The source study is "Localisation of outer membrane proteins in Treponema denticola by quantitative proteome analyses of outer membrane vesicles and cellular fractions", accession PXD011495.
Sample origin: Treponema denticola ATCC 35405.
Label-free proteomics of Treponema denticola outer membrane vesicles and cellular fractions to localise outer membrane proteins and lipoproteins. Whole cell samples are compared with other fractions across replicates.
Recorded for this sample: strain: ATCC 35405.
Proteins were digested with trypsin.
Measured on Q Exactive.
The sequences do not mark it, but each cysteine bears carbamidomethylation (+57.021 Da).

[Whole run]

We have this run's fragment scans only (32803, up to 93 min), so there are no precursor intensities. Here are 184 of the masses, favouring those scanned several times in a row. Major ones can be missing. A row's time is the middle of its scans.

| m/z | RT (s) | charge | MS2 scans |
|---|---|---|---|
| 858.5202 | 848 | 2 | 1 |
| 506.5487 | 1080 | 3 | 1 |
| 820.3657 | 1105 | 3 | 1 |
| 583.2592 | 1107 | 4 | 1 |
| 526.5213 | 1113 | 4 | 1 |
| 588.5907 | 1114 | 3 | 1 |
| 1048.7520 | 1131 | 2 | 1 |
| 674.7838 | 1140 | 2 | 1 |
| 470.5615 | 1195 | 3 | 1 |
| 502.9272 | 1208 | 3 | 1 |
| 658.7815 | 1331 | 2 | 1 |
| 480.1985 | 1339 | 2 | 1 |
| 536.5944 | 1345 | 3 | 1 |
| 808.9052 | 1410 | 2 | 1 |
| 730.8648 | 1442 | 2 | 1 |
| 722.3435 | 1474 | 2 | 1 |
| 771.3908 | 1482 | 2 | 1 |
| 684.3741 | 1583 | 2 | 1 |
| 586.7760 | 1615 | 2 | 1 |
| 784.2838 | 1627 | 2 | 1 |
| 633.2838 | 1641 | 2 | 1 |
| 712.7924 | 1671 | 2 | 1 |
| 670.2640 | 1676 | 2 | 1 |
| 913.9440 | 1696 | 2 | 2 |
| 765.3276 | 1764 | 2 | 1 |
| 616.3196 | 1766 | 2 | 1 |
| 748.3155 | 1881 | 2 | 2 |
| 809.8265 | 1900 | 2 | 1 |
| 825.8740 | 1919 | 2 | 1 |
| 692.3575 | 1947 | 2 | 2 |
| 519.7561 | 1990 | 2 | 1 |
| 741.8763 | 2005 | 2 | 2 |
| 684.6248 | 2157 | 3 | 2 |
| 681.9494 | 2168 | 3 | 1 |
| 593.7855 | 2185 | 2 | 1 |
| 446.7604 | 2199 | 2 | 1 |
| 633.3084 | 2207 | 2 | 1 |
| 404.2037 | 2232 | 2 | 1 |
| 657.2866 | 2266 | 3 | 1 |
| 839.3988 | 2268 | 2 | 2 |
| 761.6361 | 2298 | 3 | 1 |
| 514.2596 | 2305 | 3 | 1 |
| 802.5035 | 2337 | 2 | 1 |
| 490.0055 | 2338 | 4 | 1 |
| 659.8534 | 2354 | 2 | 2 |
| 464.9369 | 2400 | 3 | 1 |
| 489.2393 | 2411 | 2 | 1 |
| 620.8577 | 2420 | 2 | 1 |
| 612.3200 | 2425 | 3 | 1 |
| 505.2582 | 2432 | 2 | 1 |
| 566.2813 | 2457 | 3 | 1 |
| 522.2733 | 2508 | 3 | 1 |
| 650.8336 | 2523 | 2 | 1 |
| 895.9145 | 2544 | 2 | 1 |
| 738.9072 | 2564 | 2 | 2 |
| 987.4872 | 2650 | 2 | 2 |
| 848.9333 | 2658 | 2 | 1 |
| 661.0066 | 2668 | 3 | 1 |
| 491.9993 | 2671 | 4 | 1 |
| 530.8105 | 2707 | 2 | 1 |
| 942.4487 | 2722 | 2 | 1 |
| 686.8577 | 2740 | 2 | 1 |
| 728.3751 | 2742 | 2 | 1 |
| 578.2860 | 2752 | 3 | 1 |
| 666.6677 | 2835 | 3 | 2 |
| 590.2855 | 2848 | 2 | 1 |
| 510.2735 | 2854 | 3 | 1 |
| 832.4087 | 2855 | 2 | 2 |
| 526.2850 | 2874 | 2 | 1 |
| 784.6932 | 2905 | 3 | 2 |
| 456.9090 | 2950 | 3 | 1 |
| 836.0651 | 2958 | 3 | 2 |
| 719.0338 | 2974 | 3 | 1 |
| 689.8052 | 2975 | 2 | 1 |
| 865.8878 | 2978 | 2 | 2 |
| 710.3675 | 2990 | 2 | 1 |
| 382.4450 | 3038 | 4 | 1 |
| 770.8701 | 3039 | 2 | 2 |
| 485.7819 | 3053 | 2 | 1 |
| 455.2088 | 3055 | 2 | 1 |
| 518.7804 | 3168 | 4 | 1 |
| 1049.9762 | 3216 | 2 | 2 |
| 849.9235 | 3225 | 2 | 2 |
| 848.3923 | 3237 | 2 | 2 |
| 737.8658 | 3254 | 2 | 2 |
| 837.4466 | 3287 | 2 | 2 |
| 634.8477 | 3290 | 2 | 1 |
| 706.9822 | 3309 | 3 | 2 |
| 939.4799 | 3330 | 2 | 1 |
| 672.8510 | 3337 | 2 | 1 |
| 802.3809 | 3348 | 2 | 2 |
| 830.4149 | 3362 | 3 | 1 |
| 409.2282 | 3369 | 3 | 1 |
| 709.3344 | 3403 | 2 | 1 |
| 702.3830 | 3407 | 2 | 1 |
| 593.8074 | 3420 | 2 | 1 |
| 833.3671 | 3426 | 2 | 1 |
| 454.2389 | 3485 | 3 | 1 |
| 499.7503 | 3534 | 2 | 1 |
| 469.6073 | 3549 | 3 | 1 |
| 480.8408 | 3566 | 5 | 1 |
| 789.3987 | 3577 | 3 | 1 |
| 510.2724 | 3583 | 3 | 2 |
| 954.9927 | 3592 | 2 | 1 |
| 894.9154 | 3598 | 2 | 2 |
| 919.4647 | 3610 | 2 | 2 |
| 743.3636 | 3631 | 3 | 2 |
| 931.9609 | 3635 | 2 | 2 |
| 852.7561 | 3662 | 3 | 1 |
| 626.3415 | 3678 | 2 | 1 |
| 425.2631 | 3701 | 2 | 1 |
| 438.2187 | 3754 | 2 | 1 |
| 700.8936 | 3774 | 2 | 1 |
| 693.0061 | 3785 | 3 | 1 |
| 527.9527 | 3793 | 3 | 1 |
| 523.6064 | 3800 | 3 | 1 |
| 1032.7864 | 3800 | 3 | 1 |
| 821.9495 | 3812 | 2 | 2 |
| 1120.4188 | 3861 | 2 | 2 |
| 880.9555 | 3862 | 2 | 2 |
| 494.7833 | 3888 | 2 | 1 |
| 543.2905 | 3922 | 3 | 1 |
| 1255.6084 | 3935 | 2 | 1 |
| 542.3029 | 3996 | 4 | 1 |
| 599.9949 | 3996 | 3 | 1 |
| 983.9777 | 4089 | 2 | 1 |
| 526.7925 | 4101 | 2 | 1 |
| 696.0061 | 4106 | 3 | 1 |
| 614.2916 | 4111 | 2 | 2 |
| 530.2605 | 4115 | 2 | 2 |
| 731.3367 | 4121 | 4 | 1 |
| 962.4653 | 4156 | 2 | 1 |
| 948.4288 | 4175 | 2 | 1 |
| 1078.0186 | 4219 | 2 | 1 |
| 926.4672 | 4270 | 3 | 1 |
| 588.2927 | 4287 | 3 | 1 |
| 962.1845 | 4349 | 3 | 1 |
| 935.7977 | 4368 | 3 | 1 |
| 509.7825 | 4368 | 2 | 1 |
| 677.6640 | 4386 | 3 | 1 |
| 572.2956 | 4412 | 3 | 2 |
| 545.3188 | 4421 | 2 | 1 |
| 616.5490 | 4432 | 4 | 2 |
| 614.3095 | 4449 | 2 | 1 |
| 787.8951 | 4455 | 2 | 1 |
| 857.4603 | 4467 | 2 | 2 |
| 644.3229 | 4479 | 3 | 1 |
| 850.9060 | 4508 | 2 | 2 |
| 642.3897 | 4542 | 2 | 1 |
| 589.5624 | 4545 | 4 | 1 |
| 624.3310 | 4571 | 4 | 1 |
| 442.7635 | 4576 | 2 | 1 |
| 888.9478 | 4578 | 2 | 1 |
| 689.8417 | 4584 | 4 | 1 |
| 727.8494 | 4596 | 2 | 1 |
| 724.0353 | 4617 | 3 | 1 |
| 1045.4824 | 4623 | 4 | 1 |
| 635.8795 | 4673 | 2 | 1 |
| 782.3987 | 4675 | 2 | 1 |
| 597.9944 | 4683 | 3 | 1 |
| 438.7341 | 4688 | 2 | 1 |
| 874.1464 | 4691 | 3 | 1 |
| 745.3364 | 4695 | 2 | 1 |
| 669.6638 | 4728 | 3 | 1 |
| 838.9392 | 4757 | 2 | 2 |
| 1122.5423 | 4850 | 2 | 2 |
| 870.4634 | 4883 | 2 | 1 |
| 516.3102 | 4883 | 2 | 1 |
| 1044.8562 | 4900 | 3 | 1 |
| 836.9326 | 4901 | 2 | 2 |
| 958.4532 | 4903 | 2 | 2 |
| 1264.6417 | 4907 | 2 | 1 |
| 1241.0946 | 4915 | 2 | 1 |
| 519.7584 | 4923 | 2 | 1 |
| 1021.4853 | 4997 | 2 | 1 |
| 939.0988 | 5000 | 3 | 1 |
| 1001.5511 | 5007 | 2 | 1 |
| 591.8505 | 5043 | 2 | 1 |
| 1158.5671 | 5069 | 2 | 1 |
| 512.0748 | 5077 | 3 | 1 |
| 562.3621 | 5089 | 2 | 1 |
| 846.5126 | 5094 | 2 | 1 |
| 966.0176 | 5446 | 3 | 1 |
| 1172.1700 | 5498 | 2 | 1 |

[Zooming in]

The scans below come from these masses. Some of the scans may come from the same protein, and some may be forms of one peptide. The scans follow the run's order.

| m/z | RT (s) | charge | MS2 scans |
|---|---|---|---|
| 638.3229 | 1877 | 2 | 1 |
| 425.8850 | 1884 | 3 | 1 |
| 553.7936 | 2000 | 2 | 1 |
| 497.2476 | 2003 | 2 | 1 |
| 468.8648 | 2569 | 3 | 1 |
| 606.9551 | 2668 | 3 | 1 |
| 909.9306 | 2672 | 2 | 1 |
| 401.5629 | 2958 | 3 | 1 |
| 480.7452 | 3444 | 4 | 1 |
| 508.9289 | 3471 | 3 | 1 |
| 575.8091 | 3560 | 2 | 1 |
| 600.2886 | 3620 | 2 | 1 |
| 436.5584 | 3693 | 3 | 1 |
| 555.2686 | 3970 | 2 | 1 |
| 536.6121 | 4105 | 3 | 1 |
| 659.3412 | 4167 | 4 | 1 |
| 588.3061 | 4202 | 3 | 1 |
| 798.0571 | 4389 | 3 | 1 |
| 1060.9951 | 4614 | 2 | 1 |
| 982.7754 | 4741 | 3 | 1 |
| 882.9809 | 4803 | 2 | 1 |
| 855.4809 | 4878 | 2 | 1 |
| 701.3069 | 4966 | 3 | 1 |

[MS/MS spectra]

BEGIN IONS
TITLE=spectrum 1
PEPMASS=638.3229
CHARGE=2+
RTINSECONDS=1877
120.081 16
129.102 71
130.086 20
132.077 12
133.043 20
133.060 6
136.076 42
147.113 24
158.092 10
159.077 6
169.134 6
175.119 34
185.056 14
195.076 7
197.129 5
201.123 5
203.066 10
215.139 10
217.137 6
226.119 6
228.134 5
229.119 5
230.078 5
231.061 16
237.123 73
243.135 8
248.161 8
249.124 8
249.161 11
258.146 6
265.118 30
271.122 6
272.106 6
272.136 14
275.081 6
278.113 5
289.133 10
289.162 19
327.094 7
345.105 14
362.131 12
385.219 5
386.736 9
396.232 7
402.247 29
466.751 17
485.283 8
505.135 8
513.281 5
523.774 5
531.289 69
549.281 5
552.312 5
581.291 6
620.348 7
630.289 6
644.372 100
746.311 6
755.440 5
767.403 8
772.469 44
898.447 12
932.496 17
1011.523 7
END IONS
Rank 1: TYIMNTYNKK [near certain]
Protein: N-acetyltransferase domain-containing protein (TDE_1481, Q73MM7)
Annotation: 129.102 = y1-18, 130.086 = y1-17, 136.076 = immonium Y, 147.113 = y1, 237.123 = a2, 265.118 = b2, 552.312 = y4, 767.403 = y6, 898.447 = y7, 1011.523 = y8

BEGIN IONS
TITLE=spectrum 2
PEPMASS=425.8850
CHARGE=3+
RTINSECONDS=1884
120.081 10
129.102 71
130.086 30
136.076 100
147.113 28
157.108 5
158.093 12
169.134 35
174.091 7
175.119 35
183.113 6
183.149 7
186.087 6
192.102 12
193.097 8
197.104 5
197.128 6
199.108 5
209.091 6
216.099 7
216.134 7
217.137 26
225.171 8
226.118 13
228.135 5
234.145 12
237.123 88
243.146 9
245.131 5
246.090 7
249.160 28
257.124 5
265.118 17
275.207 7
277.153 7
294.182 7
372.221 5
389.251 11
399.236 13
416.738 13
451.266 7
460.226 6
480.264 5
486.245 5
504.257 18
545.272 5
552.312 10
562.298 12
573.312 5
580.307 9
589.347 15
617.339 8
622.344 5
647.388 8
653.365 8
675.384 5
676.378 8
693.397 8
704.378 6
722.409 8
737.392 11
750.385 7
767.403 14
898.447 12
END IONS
Same neutral mass as scan 1, at another charge and at about the same time. The peaks in common include that scan's b2, y1, y4, y6 and y7.
Rank 1: TYIMNTYNKK [near certain]
Protein: N-acetyltransferase domain-containing protein (TDE_1481, Q73MM7)
Annotation: 129.102 = y1-18, 130.086 = y1-17, 136.076 = immonium Y, 147.113 = y1, 237.123 = a2, 265.118 = b2, 275.207 = y2, 372.221 = y3-17, 389.251 = y3, 552.312 = y4, 653.365 = y5, 750.385 = y6-17, 767.403 = y6, 898.447 = y7

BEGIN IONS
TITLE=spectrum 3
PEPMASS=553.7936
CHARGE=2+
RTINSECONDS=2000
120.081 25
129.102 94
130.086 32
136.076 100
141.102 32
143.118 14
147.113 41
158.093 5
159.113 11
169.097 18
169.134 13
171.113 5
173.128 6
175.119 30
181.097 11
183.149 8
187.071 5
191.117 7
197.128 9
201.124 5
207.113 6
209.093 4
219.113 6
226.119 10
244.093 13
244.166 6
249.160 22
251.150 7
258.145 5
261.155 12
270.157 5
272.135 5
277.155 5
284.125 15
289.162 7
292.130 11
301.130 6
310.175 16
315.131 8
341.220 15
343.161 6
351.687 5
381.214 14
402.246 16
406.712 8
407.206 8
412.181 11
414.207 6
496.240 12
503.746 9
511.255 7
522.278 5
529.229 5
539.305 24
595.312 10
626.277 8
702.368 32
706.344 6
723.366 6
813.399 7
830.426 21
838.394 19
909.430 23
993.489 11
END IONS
Rank 1: IYQYHLNR [near certain]
Protein: N-acetyltransferase domain-containing protein (TDE_1481, Q73MM7)
Annotation: 136.076 = immonium Y, 158.093 = y1-17, 175.119 = y1, 249.160 = a2, 270.157 = y4^2+, 272.135 = y2-17, 277.155 = b2, 289.162 = y2, 351.687 = y5^2+, 402.246 = y3, 407.206 = y6-17^2+, 522.278 = y4-17, 539.305 = y4, 702.368 = y5, 813.399 = y6-17, 830.426 = y6, 993.489 = y7

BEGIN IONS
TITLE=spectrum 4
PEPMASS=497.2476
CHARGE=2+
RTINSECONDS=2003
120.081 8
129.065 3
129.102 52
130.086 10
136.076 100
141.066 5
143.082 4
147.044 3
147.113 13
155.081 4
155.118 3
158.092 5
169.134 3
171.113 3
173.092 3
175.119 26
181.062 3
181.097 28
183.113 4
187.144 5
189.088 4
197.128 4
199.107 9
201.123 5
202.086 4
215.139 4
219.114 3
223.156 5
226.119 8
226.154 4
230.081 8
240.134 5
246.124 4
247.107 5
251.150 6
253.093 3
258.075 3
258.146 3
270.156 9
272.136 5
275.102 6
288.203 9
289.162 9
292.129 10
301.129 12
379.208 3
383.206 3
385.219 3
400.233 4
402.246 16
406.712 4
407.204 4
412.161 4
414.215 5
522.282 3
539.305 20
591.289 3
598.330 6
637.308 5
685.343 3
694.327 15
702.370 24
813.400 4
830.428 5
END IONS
Relative to scan 3, the neutral mass is about 113.09 Da lighter. Shared peaks include that scan's y1, y2, y3, y4, y4^2+, y5 and y6.
Rank 1: YQYHLNR [near certain]
Protein: N-acetyltransferase domain-containing protein (TDE_1481, Q73MM7)
Annotation: 136.076 = immonium Y, 158.092 = y1-17, 175.119 = y1, 223.156 = int(HL-28), 251.150 = int(HL), 270.156 = y4^2+, 272.136 = y2-17, 275.102 = b2-17, 289.162 = y2, 292.129 = b2, 301.129 = int(YH), 385.219 = y3-17, 402.246 = y3, 407.204 = y6-17^2+, 414.215 = int(YHL), 522.282 = y4-17, 539.305 = y4, 685.343 = y5-17, 702.370 = y5, 813.400 = y6-17, 830.428 = y6

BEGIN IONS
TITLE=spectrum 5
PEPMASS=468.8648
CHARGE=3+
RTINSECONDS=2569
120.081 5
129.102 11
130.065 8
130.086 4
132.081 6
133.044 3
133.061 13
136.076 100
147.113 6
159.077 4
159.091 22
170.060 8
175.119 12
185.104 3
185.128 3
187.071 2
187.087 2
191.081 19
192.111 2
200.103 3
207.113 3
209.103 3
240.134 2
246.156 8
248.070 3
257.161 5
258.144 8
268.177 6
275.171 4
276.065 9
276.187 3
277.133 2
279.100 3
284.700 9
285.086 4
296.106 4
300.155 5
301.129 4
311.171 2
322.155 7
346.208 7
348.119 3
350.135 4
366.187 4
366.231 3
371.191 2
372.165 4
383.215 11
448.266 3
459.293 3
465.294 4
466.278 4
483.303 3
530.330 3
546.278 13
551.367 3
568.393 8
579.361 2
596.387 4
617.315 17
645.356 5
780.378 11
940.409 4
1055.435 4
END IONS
Rank 1: YWDCYAYHAR [near certain]
Protein: N-acetyltransferase domain-containing protein (TDE_1481, Q73MM7)
Annotation: 133.044 = immonium C(cam), 136.076 = immonium Y, 159.091 = immonium W, 175.119 = y1, 192.111 = y3^2+, 209.103 = int(HA), 246.156 = y2, 248.070 = int(DC-28), 276.065 = int(DC), 301.129 = int(YH), 322.155 = a2, 366.187 = y3-17, 372.165 = int(AYH), 383.215 = y3, 546.278 = y4, 617.315 = y5, 780.378 = y6, 940.409 = y7, 1055.435 = y8
Further peaks fit a co-eluting peptide: KRPTIYDALAQK/3 at m/z 468.61, with 147.113 = y1, 275.171 = y2, 346.208 = y3, 459.293 = y4, 483.303 = b4, 530.330 = y5, 596.387 = b5, 645.356 = y6

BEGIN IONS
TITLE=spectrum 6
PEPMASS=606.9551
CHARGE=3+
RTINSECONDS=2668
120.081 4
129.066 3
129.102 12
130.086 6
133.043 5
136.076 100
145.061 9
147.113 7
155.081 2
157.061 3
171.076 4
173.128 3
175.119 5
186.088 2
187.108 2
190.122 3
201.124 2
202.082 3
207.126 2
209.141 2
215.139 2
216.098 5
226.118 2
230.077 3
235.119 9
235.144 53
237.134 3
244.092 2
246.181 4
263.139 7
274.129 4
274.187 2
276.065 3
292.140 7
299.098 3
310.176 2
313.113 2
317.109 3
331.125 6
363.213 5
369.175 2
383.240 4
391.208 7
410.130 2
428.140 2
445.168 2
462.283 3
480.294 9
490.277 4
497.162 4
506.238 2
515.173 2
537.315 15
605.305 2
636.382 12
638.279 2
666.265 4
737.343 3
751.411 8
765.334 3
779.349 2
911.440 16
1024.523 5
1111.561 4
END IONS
Rank 1: YVSGADNSLCDVGPHVK selected as M+1 [near certain]
Protein: N-acetyltransferase domain-containing protein (TDE_1481, Q73MM7)
Annotation: 129.066 = int(GA), 129.102 = y1-18, 130.086 = y1-17, 133.043 = immonium C(cam), 136.076 = immonium Y, 145.061 = int(SG), 147.113 = y1, 155.081 = int(GP), 173.128 = int(SL-28), 187.108 = int(VS), 201.124 = int(SL), 202.082 = int(NS), 207.126 = int(PH-28), 209.141 = int(HV-28), 216.098 = int(SGA), 230.077 = int(DN), 235.119 = int(PH), 235.144 = a2, 237.134 = int(HV), 244.092 = int(GAD), 246.181 = y2, 263.139 = b2, 276.065 = int(CD), 292.140 = int(GPH), 299.098 = int(DNS-18), 317.109 = int(DNS), 331.125 = int(SGAD), 369.175 = int(DVGP), 383.240 = y3, 391.208 = int(VGPH), 462.283 = y4-18, 480.294 = y4, 537.315 = y5, 636.382 = y6, 751.411 = y7, 911.440 = y8, 1024.523 = y9, 1111.561 = y10

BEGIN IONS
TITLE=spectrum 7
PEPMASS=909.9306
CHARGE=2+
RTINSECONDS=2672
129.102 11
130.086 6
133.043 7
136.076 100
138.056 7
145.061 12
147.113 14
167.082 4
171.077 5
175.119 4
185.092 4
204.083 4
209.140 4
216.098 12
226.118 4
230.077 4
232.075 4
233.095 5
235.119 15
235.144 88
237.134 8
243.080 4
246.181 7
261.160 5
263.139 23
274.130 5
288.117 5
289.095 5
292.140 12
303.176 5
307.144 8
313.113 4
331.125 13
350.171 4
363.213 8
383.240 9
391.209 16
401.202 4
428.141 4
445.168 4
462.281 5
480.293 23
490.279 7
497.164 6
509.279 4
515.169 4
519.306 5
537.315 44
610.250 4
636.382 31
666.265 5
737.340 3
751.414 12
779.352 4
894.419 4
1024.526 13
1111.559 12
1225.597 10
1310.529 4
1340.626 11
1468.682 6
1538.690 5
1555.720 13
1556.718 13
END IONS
Rank 1: YVSGADNSLCDVGPHVK selected as M+1 [near certain]
Protein: N-acetyltransferase domain-containing protein (TDE_1481, Q73MM7)
Annotation: 129.102 = y1-18, 130.086 = y1-17, 133.043 = immonium C(cam), 136.076 = immonium Y, 145.061 = int(SG), 147.113 = y1, 209.140 = int(HV-28), 216.098 = int(SGA), 230.077 = int(DN), 235.119 = int(PH), 235.144 = a2, 237.134 = int(HV), 246.181 = y2, 263.139 = b2, 292.140 = int(GPH), 331.125 = int(SGAD), 350.171 = b3, 383.240 = y3, 391.209 = int(VGPH), 462.281 = y4-18, 480.293 = y4, 537.315 = y5, 636.382 = y6, 751.414 = y7, 894.419 = y8-17, 1024.526 = y9, 1111.559 = y10, 1225.597 = y11, 1340.626 = y12, 1468.682 = y14, 1538.690 = y15-17, 1555.720 = y15, 1556.718 = y15 M+1

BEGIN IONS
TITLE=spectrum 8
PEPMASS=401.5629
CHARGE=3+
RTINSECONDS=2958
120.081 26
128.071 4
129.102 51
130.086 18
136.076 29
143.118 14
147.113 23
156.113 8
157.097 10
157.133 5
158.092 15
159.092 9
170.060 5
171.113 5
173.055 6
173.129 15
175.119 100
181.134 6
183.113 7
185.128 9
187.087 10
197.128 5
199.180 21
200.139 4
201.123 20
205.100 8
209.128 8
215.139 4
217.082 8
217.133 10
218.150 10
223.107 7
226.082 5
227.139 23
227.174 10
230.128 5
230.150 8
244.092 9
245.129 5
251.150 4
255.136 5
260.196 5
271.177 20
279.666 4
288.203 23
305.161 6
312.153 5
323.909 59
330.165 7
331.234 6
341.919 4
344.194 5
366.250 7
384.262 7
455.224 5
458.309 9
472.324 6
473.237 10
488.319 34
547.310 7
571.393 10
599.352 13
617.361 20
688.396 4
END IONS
Rank 1: TKNEIESLIR [near certain]
Protein: Uncharacterized protein (TDE_0546, Q73Q97)
Annotation: 158.092 = y1-17, 175.119 = y1, 230.150 = b2, 271.177 = y2-17, 288.203 = y2, 312.153 = int(IES-18), 330.165 = int(IES), 344.194 = b3, 384.262 = y3-17, 455.224 = b4-18, 473.237 = b4, 488.319 = y4, 599.352 = y5-18, 617.361 = y5

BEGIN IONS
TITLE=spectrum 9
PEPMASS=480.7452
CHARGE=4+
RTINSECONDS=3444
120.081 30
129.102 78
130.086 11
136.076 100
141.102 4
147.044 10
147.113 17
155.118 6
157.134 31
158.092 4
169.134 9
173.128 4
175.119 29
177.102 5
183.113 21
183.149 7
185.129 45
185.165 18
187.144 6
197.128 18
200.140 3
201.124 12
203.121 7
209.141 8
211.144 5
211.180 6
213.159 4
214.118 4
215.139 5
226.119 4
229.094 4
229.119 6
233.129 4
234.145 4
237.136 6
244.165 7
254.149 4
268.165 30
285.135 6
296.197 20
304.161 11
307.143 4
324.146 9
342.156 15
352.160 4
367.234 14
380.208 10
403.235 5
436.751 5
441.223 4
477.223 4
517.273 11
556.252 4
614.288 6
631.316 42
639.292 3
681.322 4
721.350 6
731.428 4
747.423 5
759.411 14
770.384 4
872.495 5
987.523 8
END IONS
Rank 1: YGFHVDTIDLKNNVER [near certain]
Protein: N-acetyltransferase domain-containing protein (TDE_1481, Q73MM7)
Annotation: 120.081 = immonium F, 136.076 = immonium Y, 158.092 = y1-17, 175.119 = y1, 304.161 = y2, 342.156 = int(GFH), 352.160 = int(HVD), 380.208 = y6^2+, 436.751 = y7^2+, 441.223 = int(GFHV), 517.273 = y4, 614.288 = y5-17, 631.316 = y5, 759.411 = y6, 872.495 = y7, 987.523 = y8

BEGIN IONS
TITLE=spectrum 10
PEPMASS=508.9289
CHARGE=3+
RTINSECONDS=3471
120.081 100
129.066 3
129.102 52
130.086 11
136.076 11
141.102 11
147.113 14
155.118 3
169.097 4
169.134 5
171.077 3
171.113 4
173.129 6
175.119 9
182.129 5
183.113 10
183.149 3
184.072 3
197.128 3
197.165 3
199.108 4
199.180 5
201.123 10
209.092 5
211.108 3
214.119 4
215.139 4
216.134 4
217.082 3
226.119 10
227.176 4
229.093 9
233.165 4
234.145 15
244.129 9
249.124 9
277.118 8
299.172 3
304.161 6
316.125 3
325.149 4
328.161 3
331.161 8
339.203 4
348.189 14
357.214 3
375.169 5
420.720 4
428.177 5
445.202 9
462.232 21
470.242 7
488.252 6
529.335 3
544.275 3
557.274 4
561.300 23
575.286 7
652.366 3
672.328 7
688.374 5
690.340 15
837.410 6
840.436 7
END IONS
Rank 1: MDKISLFEVNNSK [near certain]
Protein: N-acetyltransferase domain-containing protein (TDE_1481, Q73MM7)
Annotation: 120.081 = immonium F, 129.102 = y1-18, 130.086 = y1-17, 147.113 = y1, 173.129 = int(IS-28), 183.113 = int(IS-18), 201.123 = int(IS), 214.119 = int(VN), 216.134 = y2-18, 229.093 = int(NN), 234.145 = y2, 244.129 = int(DK), 249.124 = int(FE-28), 277.118 = int(FE), 316.125 = int(NNS), 328.161 = int(VNN), 331.161 = y3-17, 348.189 = y3, 357.214 = int(DKI), 375.169 = b3, 445.202 = y4-17, 462.232 = y4, 470.242 = b4-18, 488.252 = b4, 544.275 = y5-17, 557.274 = b5-18, 561.300 = y5, 575.286 = b5, 672.328 = y6-18, 688.374 = b6, 690.340 = y6, 837.410 = y7

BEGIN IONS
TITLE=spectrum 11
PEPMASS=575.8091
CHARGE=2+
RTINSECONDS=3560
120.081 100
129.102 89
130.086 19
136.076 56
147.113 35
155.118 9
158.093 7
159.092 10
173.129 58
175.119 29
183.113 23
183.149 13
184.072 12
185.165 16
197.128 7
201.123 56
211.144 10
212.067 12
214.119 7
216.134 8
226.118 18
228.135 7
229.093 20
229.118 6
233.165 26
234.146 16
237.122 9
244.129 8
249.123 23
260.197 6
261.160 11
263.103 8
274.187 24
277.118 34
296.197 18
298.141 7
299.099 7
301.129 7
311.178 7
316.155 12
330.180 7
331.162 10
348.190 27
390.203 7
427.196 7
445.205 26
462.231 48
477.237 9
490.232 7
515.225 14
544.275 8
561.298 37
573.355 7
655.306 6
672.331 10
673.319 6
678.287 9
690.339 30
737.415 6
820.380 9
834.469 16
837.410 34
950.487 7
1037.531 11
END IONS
Against scan 10, the neutral mass is about 374.16 Da lighter. Recurring here: that scan's y1, y2, y3, y4, y5, y6 and y7. Moved by the same mass: scan 10's b5 to 201.123 (b2 here).
Rank 1: ISLFEVNNSK [near certain]
Protein: N-acetyltransferase domain-containing protein (TDE_1481, Q73MM7)
Annotation: 120.081 = immonium F, 129.102 = y1-18, 130.086 = y1-17, 147.113 = y1, 173.129 = a2, 183.113 = b2-18, 201.123 = b2, 214.119 = int(VN), 216.134 = y2-18, 229.093 = int(NN), 229.118 = int(EV), 233.165 = int(LF-28), 234.146 = y2, 249.123 = int(FE-28), 261.160 = int(LF), 277.118 = int(FE), 296.197 = b3-18, 330.180 = y3-18, 331.162 = y3-17, 348.190 = y3, 390.203 = int(LFE), 445.205 = y4-17, 462.231 = y4, 477.237 = int(SLFE), 490.232 = int(FEVN), 544.275 = y5-17, 561.298 = y5, 672.331 = y6-18, 673.319 = y6-17, 690.339 = y6, 820.380 = y7-17, 837.410 = y7, 950.487 = y8, 1037.531 = y9

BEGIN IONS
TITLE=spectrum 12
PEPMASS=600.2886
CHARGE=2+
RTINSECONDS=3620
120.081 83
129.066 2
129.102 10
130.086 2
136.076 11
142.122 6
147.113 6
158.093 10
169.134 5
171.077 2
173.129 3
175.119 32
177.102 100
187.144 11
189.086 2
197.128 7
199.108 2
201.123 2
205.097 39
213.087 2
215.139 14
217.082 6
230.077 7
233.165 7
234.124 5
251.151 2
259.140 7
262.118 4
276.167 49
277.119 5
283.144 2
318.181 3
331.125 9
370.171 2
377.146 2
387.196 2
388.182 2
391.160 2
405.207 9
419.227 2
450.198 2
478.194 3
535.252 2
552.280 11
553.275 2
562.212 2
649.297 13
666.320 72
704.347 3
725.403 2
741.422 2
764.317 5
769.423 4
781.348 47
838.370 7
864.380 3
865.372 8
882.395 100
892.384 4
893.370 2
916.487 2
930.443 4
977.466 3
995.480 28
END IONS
Rank 1: GFITDNFETR [near certain]
Protein: N-acetyltransferase domain-containing protein (TDE_1481, Q73MM7)
Annotation: 120.081 = immonium F, 158.093 = y1-17, 175.119 = y1, 177.102 = a2, 187.144 = int(IT-28), 189.086 = int(TD-28), 197.128 = int(IT-18), 205.097 = b2, 215.139 = int(IT), 217.082 = int(TD), 230.077 = int(DN), 234.124 = int(NF-28), 259.140 = y2-17, 262.118 = int(NF), 276.167 = y2, 277.119 = int(FE), 318.181 = b3, 331.125 = int(TDN), 377.146 = int(DNF), 387.196 = y3-18, 388.182 = y3-17, 391.160 = int(NFE), 405.207 = y3, 419.227 = b4, 478.194 = int(TDNF), 535.252 = y4-17, 552.280 = y4, 649.297 = y5-17, 666.320 = y5, 764.317 = y6-17, 781.348 = y6, 864.380 = y7-18, 865.372 = y7-17, 882.395 = y7, 977.466 = y8-18, 995.480 = y8

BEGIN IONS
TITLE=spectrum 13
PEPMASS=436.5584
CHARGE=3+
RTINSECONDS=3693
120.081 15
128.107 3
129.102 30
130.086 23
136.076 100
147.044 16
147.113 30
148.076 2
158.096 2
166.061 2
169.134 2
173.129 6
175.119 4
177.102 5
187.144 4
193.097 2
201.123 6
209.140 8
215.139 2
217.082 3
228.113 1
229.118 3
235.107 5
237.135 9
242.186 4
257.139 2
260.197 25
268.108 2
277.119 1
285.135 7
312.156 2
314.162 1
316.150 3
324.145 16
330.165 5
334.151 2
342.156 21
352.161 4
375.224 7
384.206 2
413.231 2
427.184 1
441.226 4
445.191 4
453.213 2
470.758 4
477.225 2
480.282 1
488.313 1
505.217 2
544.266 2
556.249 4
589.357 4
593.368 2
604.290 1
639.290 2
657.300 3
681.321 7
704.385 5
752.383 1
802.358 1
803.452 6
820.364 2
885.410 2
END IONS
Relative to scan 9, this peptide measures about 612.30 Da lighter. Shifted by that mass: that scan's y6 to 147.113 (y1 here), y7 to 260.197 (y2 here), y8 to 375.224 (y3 here).
Rank 1: YGFHVDTIDLK [near certain]
Protein: N-acetyltransferase domain-containing protein (TDE_1481, Q73MM7)
Annotation: 120.081 = immonium F, 129.102 = y1-18, 130.086 = y1-17, 136.076 = immonium Y, 147.113 = y1, 187.144 = int(TI-28), 193.097 = a2, 201.123 = int(ID-28), 209.140 = int(HV-28), 215.139 = int(TI), 217.082 = int(DT), 229.118 = int(ID), 237.135 = int(HV), 242.186 = y2-18, 257.139 = int(FH-28), 260.197 = y2, 285.135 = int(FH), 312.156 = int(DTI-18), 316.150 = int(VDT), 330.165 = int(DTI), 342.156 = int(GFH), 352.161 = int(HVD), 375.224 = y3, 384.206 = int(FHV), 441.226 = int(GFHV), 445.191 = int(DTID), 453.213 = int(HVDT), 470.758 = y8^2+, 477.225 = a4, 488.313 = y4, 505.217 = b4, 589.357 = y5, 604.290 = b5, 704.385 = y6, 802.358 = b7-18, 803.452 = y7, 820.364 = b7

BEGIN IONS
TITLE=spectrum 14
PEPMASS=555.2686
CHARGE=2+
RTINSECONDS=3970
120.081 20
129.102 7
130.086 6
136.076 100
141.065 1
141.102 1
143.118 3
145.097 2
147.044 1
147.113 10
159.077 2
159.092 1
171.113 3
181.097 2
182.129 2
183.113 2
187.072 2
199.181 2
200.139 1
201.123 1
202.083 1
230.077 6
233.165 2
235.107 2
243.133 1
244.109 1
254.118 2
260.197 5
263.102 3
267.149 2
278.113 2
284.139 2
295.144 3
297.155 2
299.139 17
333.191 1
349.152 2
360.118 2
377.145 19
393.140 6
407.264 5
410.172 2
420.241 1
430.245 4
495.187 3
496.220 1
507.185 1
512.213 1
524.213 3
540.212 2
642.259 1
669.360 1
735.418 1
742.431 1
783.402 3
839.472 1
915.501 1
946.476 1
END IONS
Rank 1: YYNDFFIK [near certain]
Protein: N-acetyltransferase domain-containing protein (TDE_1481, Q73MM7)
Annotation: 120.081 = immonium F, 129.102 = y1-18, 130.086 = y1-17, 136.076 = immonium Y, 147.113 = y1, 202.083 = int(ND-28), 230.077 = int(ND), 235.107 = int(DF-28), 260.197 = y2, 263.102 = int(DF), 267.149 = int(FF-28), 278.113 = int(YN), 295.144 = int(FF), 299.139 = a2, 377.145 = int(NDF), 393.140 = int(YND), 407.264 = y3, 410.172 = int(DFF), 524.213 = int(NDFF), 540.212 = int(YNDF), 669.360 = y5, 783.402 = y6

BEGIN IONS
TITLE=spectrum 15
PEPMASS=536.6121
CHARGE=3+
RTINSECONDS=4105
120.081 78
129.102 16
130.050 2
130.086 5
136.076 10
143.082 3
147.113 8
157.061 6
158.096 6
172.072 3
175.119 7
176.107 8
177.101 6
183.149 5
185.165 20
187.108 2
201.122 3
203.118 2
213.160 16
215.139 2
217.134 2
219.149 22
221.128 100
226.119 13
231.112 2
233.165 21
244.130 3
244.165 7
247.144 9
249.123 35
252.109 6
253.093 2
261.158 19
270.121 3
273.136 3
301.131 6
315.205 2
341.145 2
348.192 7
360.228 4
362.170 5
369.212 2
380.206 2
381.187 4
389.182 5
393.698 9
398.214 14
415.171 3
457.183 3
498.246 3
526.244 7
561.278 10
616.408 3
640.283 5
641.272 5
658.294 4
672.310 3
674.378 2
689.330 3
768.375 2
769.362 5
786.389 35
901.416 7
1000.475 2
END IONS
Rank 1: TFVLFVDPQYHNK [near certain]
Protein: N-acetyltransferase domain-containing protein (TDE_1481, Q73MM7)
Annotation: 120.081 = immonium F, 129.102 = y1-18, 130.086 = y1-17, 136.076 = immonium Y, 147.113 = y1, 185.165 = int(VL-28), 213.160 = int(VL), 219.149 = int(FV-28), 221.128 = a2, 226.119 = int(PQ), 231.112 = b2-18, 244.130 = y2-17, 247.144 = int(FV), 249.123 = b2, 252.109 = int(HN), 261.158 = y2, 273.136 = int(YH-28), 301.131 = int(YH), 341.145 = int(DPQ), 348.192 = b3, 360.228 = int(FVL), 362.170 = int(FVD), 380.206 = y3-18, 381.187 = y3-17, 389.182 = int(PQY), 393.698 = y6^2+, 398.214 = y3, 415.171 = int(YHN), 526.244 = int(PQYH), 561.278 = y4, 640.283 = int(PQYHN), 672.310 = y5-17, 689.330 = y5, 769.362 = y6-17, 786.389 = y6, 901.416 = y7

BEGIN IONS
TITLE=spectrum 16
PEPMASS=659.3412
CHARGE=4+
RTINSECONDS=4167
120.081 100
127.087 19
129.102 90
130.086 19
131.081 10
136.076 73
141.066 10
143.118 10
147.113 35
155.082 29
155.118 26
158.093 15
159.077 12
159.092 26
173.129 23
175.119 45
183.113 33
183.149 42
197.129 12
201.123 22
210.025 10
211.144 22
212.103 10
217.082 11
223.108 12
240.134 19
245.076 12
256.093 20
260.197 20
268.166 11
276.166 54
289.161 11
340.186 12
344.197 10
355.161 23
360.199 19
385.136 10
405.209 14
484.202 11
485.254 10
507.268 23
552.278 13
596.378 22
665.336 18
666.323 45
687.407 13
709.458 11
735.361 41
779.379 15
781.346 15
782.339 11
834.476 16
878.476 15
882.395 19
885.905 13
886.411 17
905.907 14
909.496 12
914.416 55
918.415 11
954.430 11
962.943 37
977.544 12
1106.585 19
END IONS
Rank 1: IKGPLSLPGGEDNRGFITDNFETR selected as M+1 [near certain]
Protein: N-acetyltransferase domain-containing protein (TDE_1481, Q73MM7)
Annotation: 120.081 = immonium F, 158.093 = y1-17, 175.119 = y1, 212.103 = int(PGG), 268.166 = int(GPL), 276.166 = y2, 405.209 = y3, 552.278 = y4, 596.378 = b6, 666.323 = y5, 709.458 = b7, 735.361 = y12^2+, 781.346 = y6, 882.395 = y7, 885.905 = y15^2+, 886.411 = y15^2+ M+1, 905.907 = y16-17^2+, 914.416 = y16^2+, 954.430 = y17-17^2+, 962.943 = y17^2+

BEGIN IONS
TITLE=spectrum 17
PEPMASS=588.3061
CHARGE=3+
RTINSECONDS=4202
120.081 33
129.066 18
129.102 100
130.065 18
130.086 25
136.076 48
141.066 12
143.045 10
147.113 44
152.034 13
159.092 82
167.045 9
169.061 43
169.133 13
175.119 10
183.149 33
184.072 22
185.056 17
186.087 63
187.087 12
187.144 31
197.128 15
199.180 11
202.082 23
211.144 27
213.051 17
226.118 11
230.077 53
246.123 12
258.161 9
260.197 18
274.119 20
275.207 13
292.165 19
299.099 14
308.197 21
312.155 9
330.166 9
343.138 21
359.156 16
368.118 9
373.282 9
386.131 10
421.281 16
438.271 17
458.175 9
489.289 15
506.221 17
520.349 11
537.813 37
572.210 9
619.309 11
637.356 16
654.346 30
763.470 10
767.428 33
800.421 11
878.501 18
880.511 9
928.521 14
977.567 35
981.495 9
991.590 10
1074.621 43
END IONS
Rank 1: NDSSWVPPIISEYKK [near certain]
Protein: N-acetyltransferase domain-containing protein (TDE_1481, Q73MM7)
Annotation: 129.102 = y1-18, 130.086 = y1-17, 136.076 = immonium Y, 147.113 = y1, 159.092 = immonium W, 202.082 = a2, 213.051 = b2-17, 230.077 = b2, 275.207 = y2, 299.099 = b3-18, 308.197 = int(PPI), 312.155 = int(ISE-18), 330.166 = int(ISE), 386.131 = b4-18, 421.281 = int(PPII), 438.271 = y3, 489.289 = y8^2+, 537.813 = y9^2+, 572.210 = b5-18, 637.356 = int(PPIISE), 654.346 = y5, 767.428 = y6, 880.511 = y7, 977.567 = y8, 1074.621 = y9
Further peaks fit a co-eluting peptide: GQIDTAAFILK/2 at m/z 588.84, with 186.087 = b2, 260.197 = y2, 373.282 = y3, 520.349 = y4, 763.470 = y7, 878.501 = y8

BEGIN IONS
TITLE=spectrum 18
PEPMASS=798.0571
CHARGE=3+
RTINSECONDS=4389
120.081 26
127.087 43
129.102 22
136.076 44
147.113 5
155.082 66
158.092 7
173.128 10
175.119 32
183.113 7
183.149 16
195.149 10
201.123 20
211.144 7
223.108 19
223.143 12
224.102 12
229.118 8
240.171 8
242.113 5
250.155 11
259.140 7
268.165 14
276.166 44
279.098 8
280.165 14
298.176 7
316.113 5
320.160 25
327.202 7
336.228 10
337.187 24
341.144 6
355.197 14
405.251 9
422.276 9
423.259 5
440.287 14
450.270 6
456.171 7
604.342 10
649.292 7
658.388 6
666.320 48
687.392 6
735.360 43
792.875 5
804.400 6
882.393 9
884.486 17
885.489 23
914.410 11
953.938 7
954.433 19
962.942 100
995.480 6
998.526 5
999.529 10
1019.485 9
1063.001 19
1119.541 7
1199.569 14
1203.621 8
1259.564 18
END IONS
Compared with scan 12, this peptide measures about 1192.59 Da heavier. Shared peaks include scan 12's y1, y2, y5, y7 and y8.
Rank 1: GPLSLPGGEDNRGFITDNFETR [near certain]
Protein: N-acetyltransferase domain-containing protein (TDE_1481, Q73MM7)
Annotation: 120.081 = immonium F, 127.087 = a2, 155.082 = b2, 158.092 = y1-17, 173.128 = int(LS-28), 175.119 = y1, 183.113 = int(LS-18), 183.149 = int(PL-28), 201.123 = int(LS), 211.144 = int(PL), 240.171 = a3, 250.155 = b3-18, 259.140 = y2-17, 268.165 = b3, 276.166 = y2, 280.165 = int(PLS-18), 298.176 = int(PLS), 327.202 = a4, 337.187 = b4-18, 341.144 = int(PGGE), 355.197 = b4, 450.270 = b5-18, 456.171 = int(PGGED), 604.342 = b7-18, 649.292 = y5-17, 666.320 = y5, 735.360 = y12^2+, 792.875 = y13^2+, 882.393 = y7, 914.410 = y16^2+, 953.938 = y17-18^2+, 954.433 = y17-17^2+, 962.942 = y17^2+, 995.480 = y8, 1019.485 = y18^2+, 1063.001 = y19^2+, 1119.541 = y20^2+, 1199.569 = y10

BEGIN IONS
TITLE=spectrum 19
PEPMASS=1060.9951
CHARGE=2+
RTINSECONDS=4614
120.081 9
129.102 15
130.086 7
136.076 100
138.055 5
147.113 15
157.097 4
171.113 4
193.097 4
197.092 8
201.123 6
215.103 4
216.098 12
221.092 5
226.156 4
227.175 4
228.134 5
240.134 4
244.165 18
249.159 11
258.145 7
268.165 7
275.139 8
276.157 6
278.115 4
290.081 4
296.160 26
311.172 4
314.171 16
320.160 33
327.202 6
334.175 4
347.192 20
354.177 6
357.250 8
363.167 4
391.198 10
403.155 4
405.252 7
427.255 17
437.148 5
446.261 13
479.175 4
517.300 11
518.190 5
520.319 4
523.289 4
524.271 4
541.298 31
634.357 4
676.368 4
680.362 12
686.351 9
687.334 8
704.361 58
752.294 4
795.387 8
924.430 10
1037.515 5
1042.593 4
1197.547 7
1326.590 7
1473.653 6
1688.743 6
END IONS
Rank 1: VGYISQFECIEDYAVAEK [near certain]
Protein: N-acetyltransferase domain-containing protein (TDE_1481, Q73MM7)
Annotation: 120.081 = immonium F, 129.102 = a2, 130.086 = y1-17, 136.076 = immonium Y, 147.113 = y1, 157.097 = b2, 171.113 = int(AV), 193.097 = int(GY-28), 201.123 = int(IS), 216.098 = int(SQ), 221.092 = int(GY), 258.145 = y2-18, 276.157 = y2, 290.081 = int(EC), 320.160 = b3, 334.175 = int(GYI), 347.192 = y3, 363.167 = int(SQF), 437.148 = int(FEC), 446.261 = y4, 479.175 = int(EDYA), 517.300 = y5, 518.190 = int(CIED), 680.362 = y6, 795.387 = y7, 1037.515 = y9, 1197.547 = b10, 1326.590 = b11, 1473.653 = y12, 1688.743 = y14

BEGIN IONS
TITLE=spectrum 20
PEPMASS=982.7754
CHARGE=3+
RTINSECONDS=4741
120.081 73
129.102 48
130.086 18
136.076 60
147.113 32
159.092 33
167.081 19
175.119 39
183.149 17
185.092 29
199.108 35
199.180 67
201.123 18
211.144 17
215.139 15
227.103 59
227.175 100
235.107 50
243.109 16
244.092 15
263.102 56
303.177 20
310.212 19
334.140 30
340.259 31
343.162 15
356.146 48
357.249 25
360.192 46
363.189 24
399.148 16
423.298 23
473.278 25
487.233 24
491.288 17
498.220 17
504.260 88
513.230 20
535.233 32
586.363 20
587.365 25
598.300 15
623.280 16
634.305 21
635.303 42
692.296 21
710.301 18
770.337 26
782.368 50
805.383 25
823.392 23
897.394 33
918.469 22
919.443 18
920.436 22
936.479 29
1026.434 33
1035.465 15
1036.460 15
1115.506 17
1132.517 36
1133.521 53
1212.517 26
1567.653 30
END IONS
Rank 1: EAGDIHSILLNSEPEEWEDFMPMTR [very likely]
Protein: N-acetyltransferase domain-containing protein (TDE_1481, Q73MM7)
Annotation: 120.081 = immonium F, 159.092 = immonium W, 175.119 = y1, 244.092 = int(AGD), 340.259 = int(ILL), 356.146 = int(EPE), 487.233 = y4-17, 504.260 = y4, 623.280 = b6, 635.303 = y5, 692.296 = b7-18, 782.368 = y6, 805.383 = b8-18, 823.392 = b8, 897.394 = y7, 918.469 = b9-18, 936.479 = b9, 1026.434 = y8, 1212.517 = y9, 1567.653 = y12

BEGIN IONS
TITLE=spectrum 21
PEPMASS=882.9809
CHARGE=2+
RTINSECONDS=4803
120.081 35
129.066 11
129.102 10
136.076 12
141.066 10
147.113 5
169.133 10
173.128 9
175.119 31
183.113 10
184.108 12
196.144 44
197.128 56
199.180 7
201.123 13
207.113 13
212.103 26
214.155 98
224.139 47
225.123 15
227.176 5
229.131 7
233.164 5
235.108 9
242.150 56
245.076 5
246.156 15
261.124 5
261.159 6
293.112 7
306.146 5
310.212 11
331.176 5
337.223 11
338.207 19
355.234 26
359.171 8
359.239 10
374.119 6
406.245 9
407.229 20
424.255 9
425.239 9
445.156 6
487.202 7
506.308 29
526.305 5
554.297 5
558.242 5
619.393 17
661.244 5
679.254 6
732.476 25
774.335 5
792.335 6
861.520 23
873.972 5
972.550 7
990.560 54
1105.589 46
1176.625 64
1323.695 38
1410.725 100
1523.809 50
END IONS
Rank 1: QLISFADEELIFIAR [near certain]
Protein: N-acetyltransferase domain-containing protein (TDE_1481, Q73MM7)
Annotation: 120.081 = immonium F, 173.128 = int(IS-28), 175.119 = y1, 183.113 = int(IS-18), 199.180 = int(LI-28), 201.123 = int(IS), 207.113 = int(SF-28), 214.155 = a2, 224.139 = b2-18, 225.123 = b2-17, 227.176 = int(LI), 229.131 = y2-17, 233.164 = int(IF-28), 235.108 = int(SF), 242.150 = b2, 245.076 = int(DE), 246.156 = y2, 261.159 = int(IF), 306.146 = int(SFA), 337.223 = b3-18, 338.207 = b3-17, 355.234 = b3, 359.239 = y3, 374.119 = int(DEE), 424.255 = b4-18, 425.239 = b4-17, 445.156 = int(ADEE), 487.202 = int(DEEL), 506.308 = y4, 619.393 = y5, 732.476 = y6, 861.520 = y7, 873.972 = prec-18^2+, 972.550 = y8-18, 990.560 = y8, 1105.589 = y9, 1176.625 = y10, 1323.695 = y11, 1410.725 = y12, 1523.809 = y13

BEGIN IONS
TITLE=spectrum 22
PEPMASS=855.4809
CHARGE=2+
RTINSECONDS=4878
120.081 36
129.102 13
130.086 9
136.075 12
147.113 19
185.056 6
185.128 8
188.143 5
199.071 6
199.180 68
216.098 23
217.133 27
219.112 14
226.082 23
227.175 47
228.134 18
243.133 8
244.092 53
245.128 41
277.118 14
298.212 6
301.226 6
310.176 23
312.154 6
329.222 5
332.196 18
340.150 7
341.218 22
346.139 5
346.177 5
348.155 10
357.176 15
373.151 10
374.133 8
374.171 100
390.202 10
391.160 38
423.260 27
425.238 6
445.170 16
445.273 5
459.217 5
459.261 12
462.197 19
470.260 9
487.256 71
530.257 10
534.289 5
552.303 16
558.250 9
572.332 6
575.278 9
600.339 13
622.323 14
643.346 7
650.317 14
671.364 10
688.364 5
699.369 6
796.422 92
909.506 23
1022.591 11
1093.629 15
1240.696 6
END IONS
Rank 1: LLNEFALLPFELYK [near certain]
Protein: N-acetyltransferase domain-containing protein (TDE_1481, Q73MM7)
Annotation: 120.081 = immonium F, 129.102 = y1-18, 130.086 = y1-17, 136.075 = immonium Y, 147.113 = y1, 199.180 = a2, 227.175 = b2, 298.212 = int(ALL), 310.176 = y2, 332.196 = int(FAL), 341.218 = b3, 348.155 = int(EFA), 357.176 = int(LNE), 373.151 = int(NEF-18), 374.171 = int(PFE), 390.202 = int(FEL), 391.160 = int(NEF), 423.260 = y3, 462.197 = int(NEFA), 470.260 = b4, 487.256 = int(LPFE), 534.289 = y4-18, 552.303 = y4, 650.317 = int(PFELY), 688.364 = b6, 699.369 = y5, 796.422 = y6, 909.506 = y7, 1022.591 = y8, 1093.629 = y9, 1240.696 = y10

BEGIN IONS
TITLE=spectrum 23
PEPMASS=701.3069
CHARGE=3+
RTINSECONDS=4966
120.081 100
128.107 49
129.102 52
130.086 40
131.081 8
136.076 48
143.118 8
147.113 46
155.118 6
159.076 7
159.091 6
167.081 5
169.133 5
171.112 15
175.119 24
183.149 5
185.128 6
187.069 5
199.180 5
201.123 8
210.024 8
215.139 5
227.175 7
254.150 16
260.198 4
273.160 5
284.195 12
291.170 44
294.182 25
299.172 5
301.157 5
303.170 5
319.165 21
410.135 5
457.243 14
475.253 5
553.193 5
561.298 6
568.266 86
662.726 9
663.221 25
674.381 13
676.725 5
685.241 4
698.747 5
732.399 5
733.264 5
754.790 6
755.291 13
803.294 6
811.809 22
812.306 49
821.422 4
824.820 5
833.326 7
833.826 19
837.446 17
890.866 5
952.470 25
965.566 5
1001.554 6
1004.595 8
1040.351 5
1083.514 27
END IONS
Rank 1: no peptide assigned

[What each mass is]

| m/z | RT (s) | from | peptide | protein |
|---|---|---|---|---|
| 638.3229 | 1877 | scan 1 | TYIMNTYNKK | N-acetyltransferase domain-containing protein (Q73MM7) |
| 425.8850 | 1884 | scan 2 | TYIMNTYNKK | N-acetyltransferase domain-containing protein (Q73MM7) |
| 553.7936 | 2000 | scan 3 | IYQYHLNR | N-acetyltransferase domain-containing protein (Q73MM7) |
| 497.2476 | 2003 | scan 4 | YQYHLNR | N-acetyltransferase domain-containing protein (Q73MM7) |
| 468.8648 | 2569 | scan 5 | YWDCYAYHAR | N-acetyltransferase domain-containing protein (Q73MM7) |
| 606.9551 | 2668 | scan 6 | YVSGADNSLCDVGPHVK selected as M+1 | N-acetyltransferase domain-containing protein (Q73MM7) |
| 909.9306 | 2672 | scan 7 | YVSGADNSLCDVGPHVK selected as M+1 | N-acetyltransferase domain-containing protein (Q73MM7) |
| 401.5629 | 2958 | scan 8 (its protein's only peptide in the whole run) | TKNEIESLIR | Uncharacterized protein (Q73Q97) (rests on one peptide) |
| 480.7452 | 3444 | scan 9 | YGFHVDTIDLKNNVER | N-acetyltransferase domain-containing protein (Q73MM7) |
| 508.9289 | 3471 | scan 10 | MDKISLFEVNNSK | N-acetyltransferase domain-containing protein (Q73MM7) |
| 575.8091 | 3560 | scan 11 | ISLFEVNNSK | N-acetyltransferase domain-containing protein (Q73MM7) |
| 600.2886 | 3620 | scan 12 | GFITDNFETR | N-acetyltransferase domain-containing protein (Q73MM7) |
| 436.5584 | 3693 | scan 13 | YGFHVDTIDLK | N-acetyltransferase domain-containing protein (Q73MM7) |
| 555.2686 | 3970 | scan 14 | YYNDFFIK | N-acetyltransferase domain-containing protein (Q73MM7) |
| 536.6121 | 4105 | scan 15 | TFVLFVDPQYHNK | N-acetyltransferase domain-containing protein (Q73MM7) |
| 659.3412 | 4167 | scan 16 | IKGPLSLPGGEDNRGFITDNFETR selected as M+1 | N-acetyltransferase domain-containing protein (Q73MM7) |
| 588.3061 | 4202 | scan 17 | NDSSWVPPIISEYKK | N-acetyltransferase domain-containing protein (Q73MM7) |
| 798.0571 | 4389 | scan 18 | GPLSLPGGEDNRGFITDNFETR | N-acetyltransferase domain-containing protein (Q73MM7) |
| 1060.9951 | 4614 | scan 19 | VGYISQFECIEDYAVAEK | N-acetyltransferase domain-containing protein (Q73MM7) |
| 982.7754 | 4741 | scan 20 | EAGDIHSILLNSEPEEWEDFMPMTR | N-acetyltransferase domain-containing protein (Q73MM7) |
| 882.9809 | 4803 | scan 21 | QLISFADEELIFIAR | N-acetyltransferase domain-containing protein (Q73MM7) |
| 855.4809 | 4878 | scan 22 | LLNEFALLPFELYK | N-acetyltransferase domain-containing protein (Q73MM7) |
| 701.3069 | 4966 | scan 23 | unknown | - |

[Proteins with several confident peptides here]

- Scans 1, 2, 3, 4, 5, 6, 7, 9, 10, 11, 12, 13, 14, 15, 16, 17, 18, 19, 20, 21 and 22: 19 peptides of N-acetyltransferase domain-containing protein (TDE_1481, Q73MM7). These scans cover residues 1-59, 88-105, 122-163, 169-178, 198-238, 247-261, 308-320 and 371-378 of its 378 residues.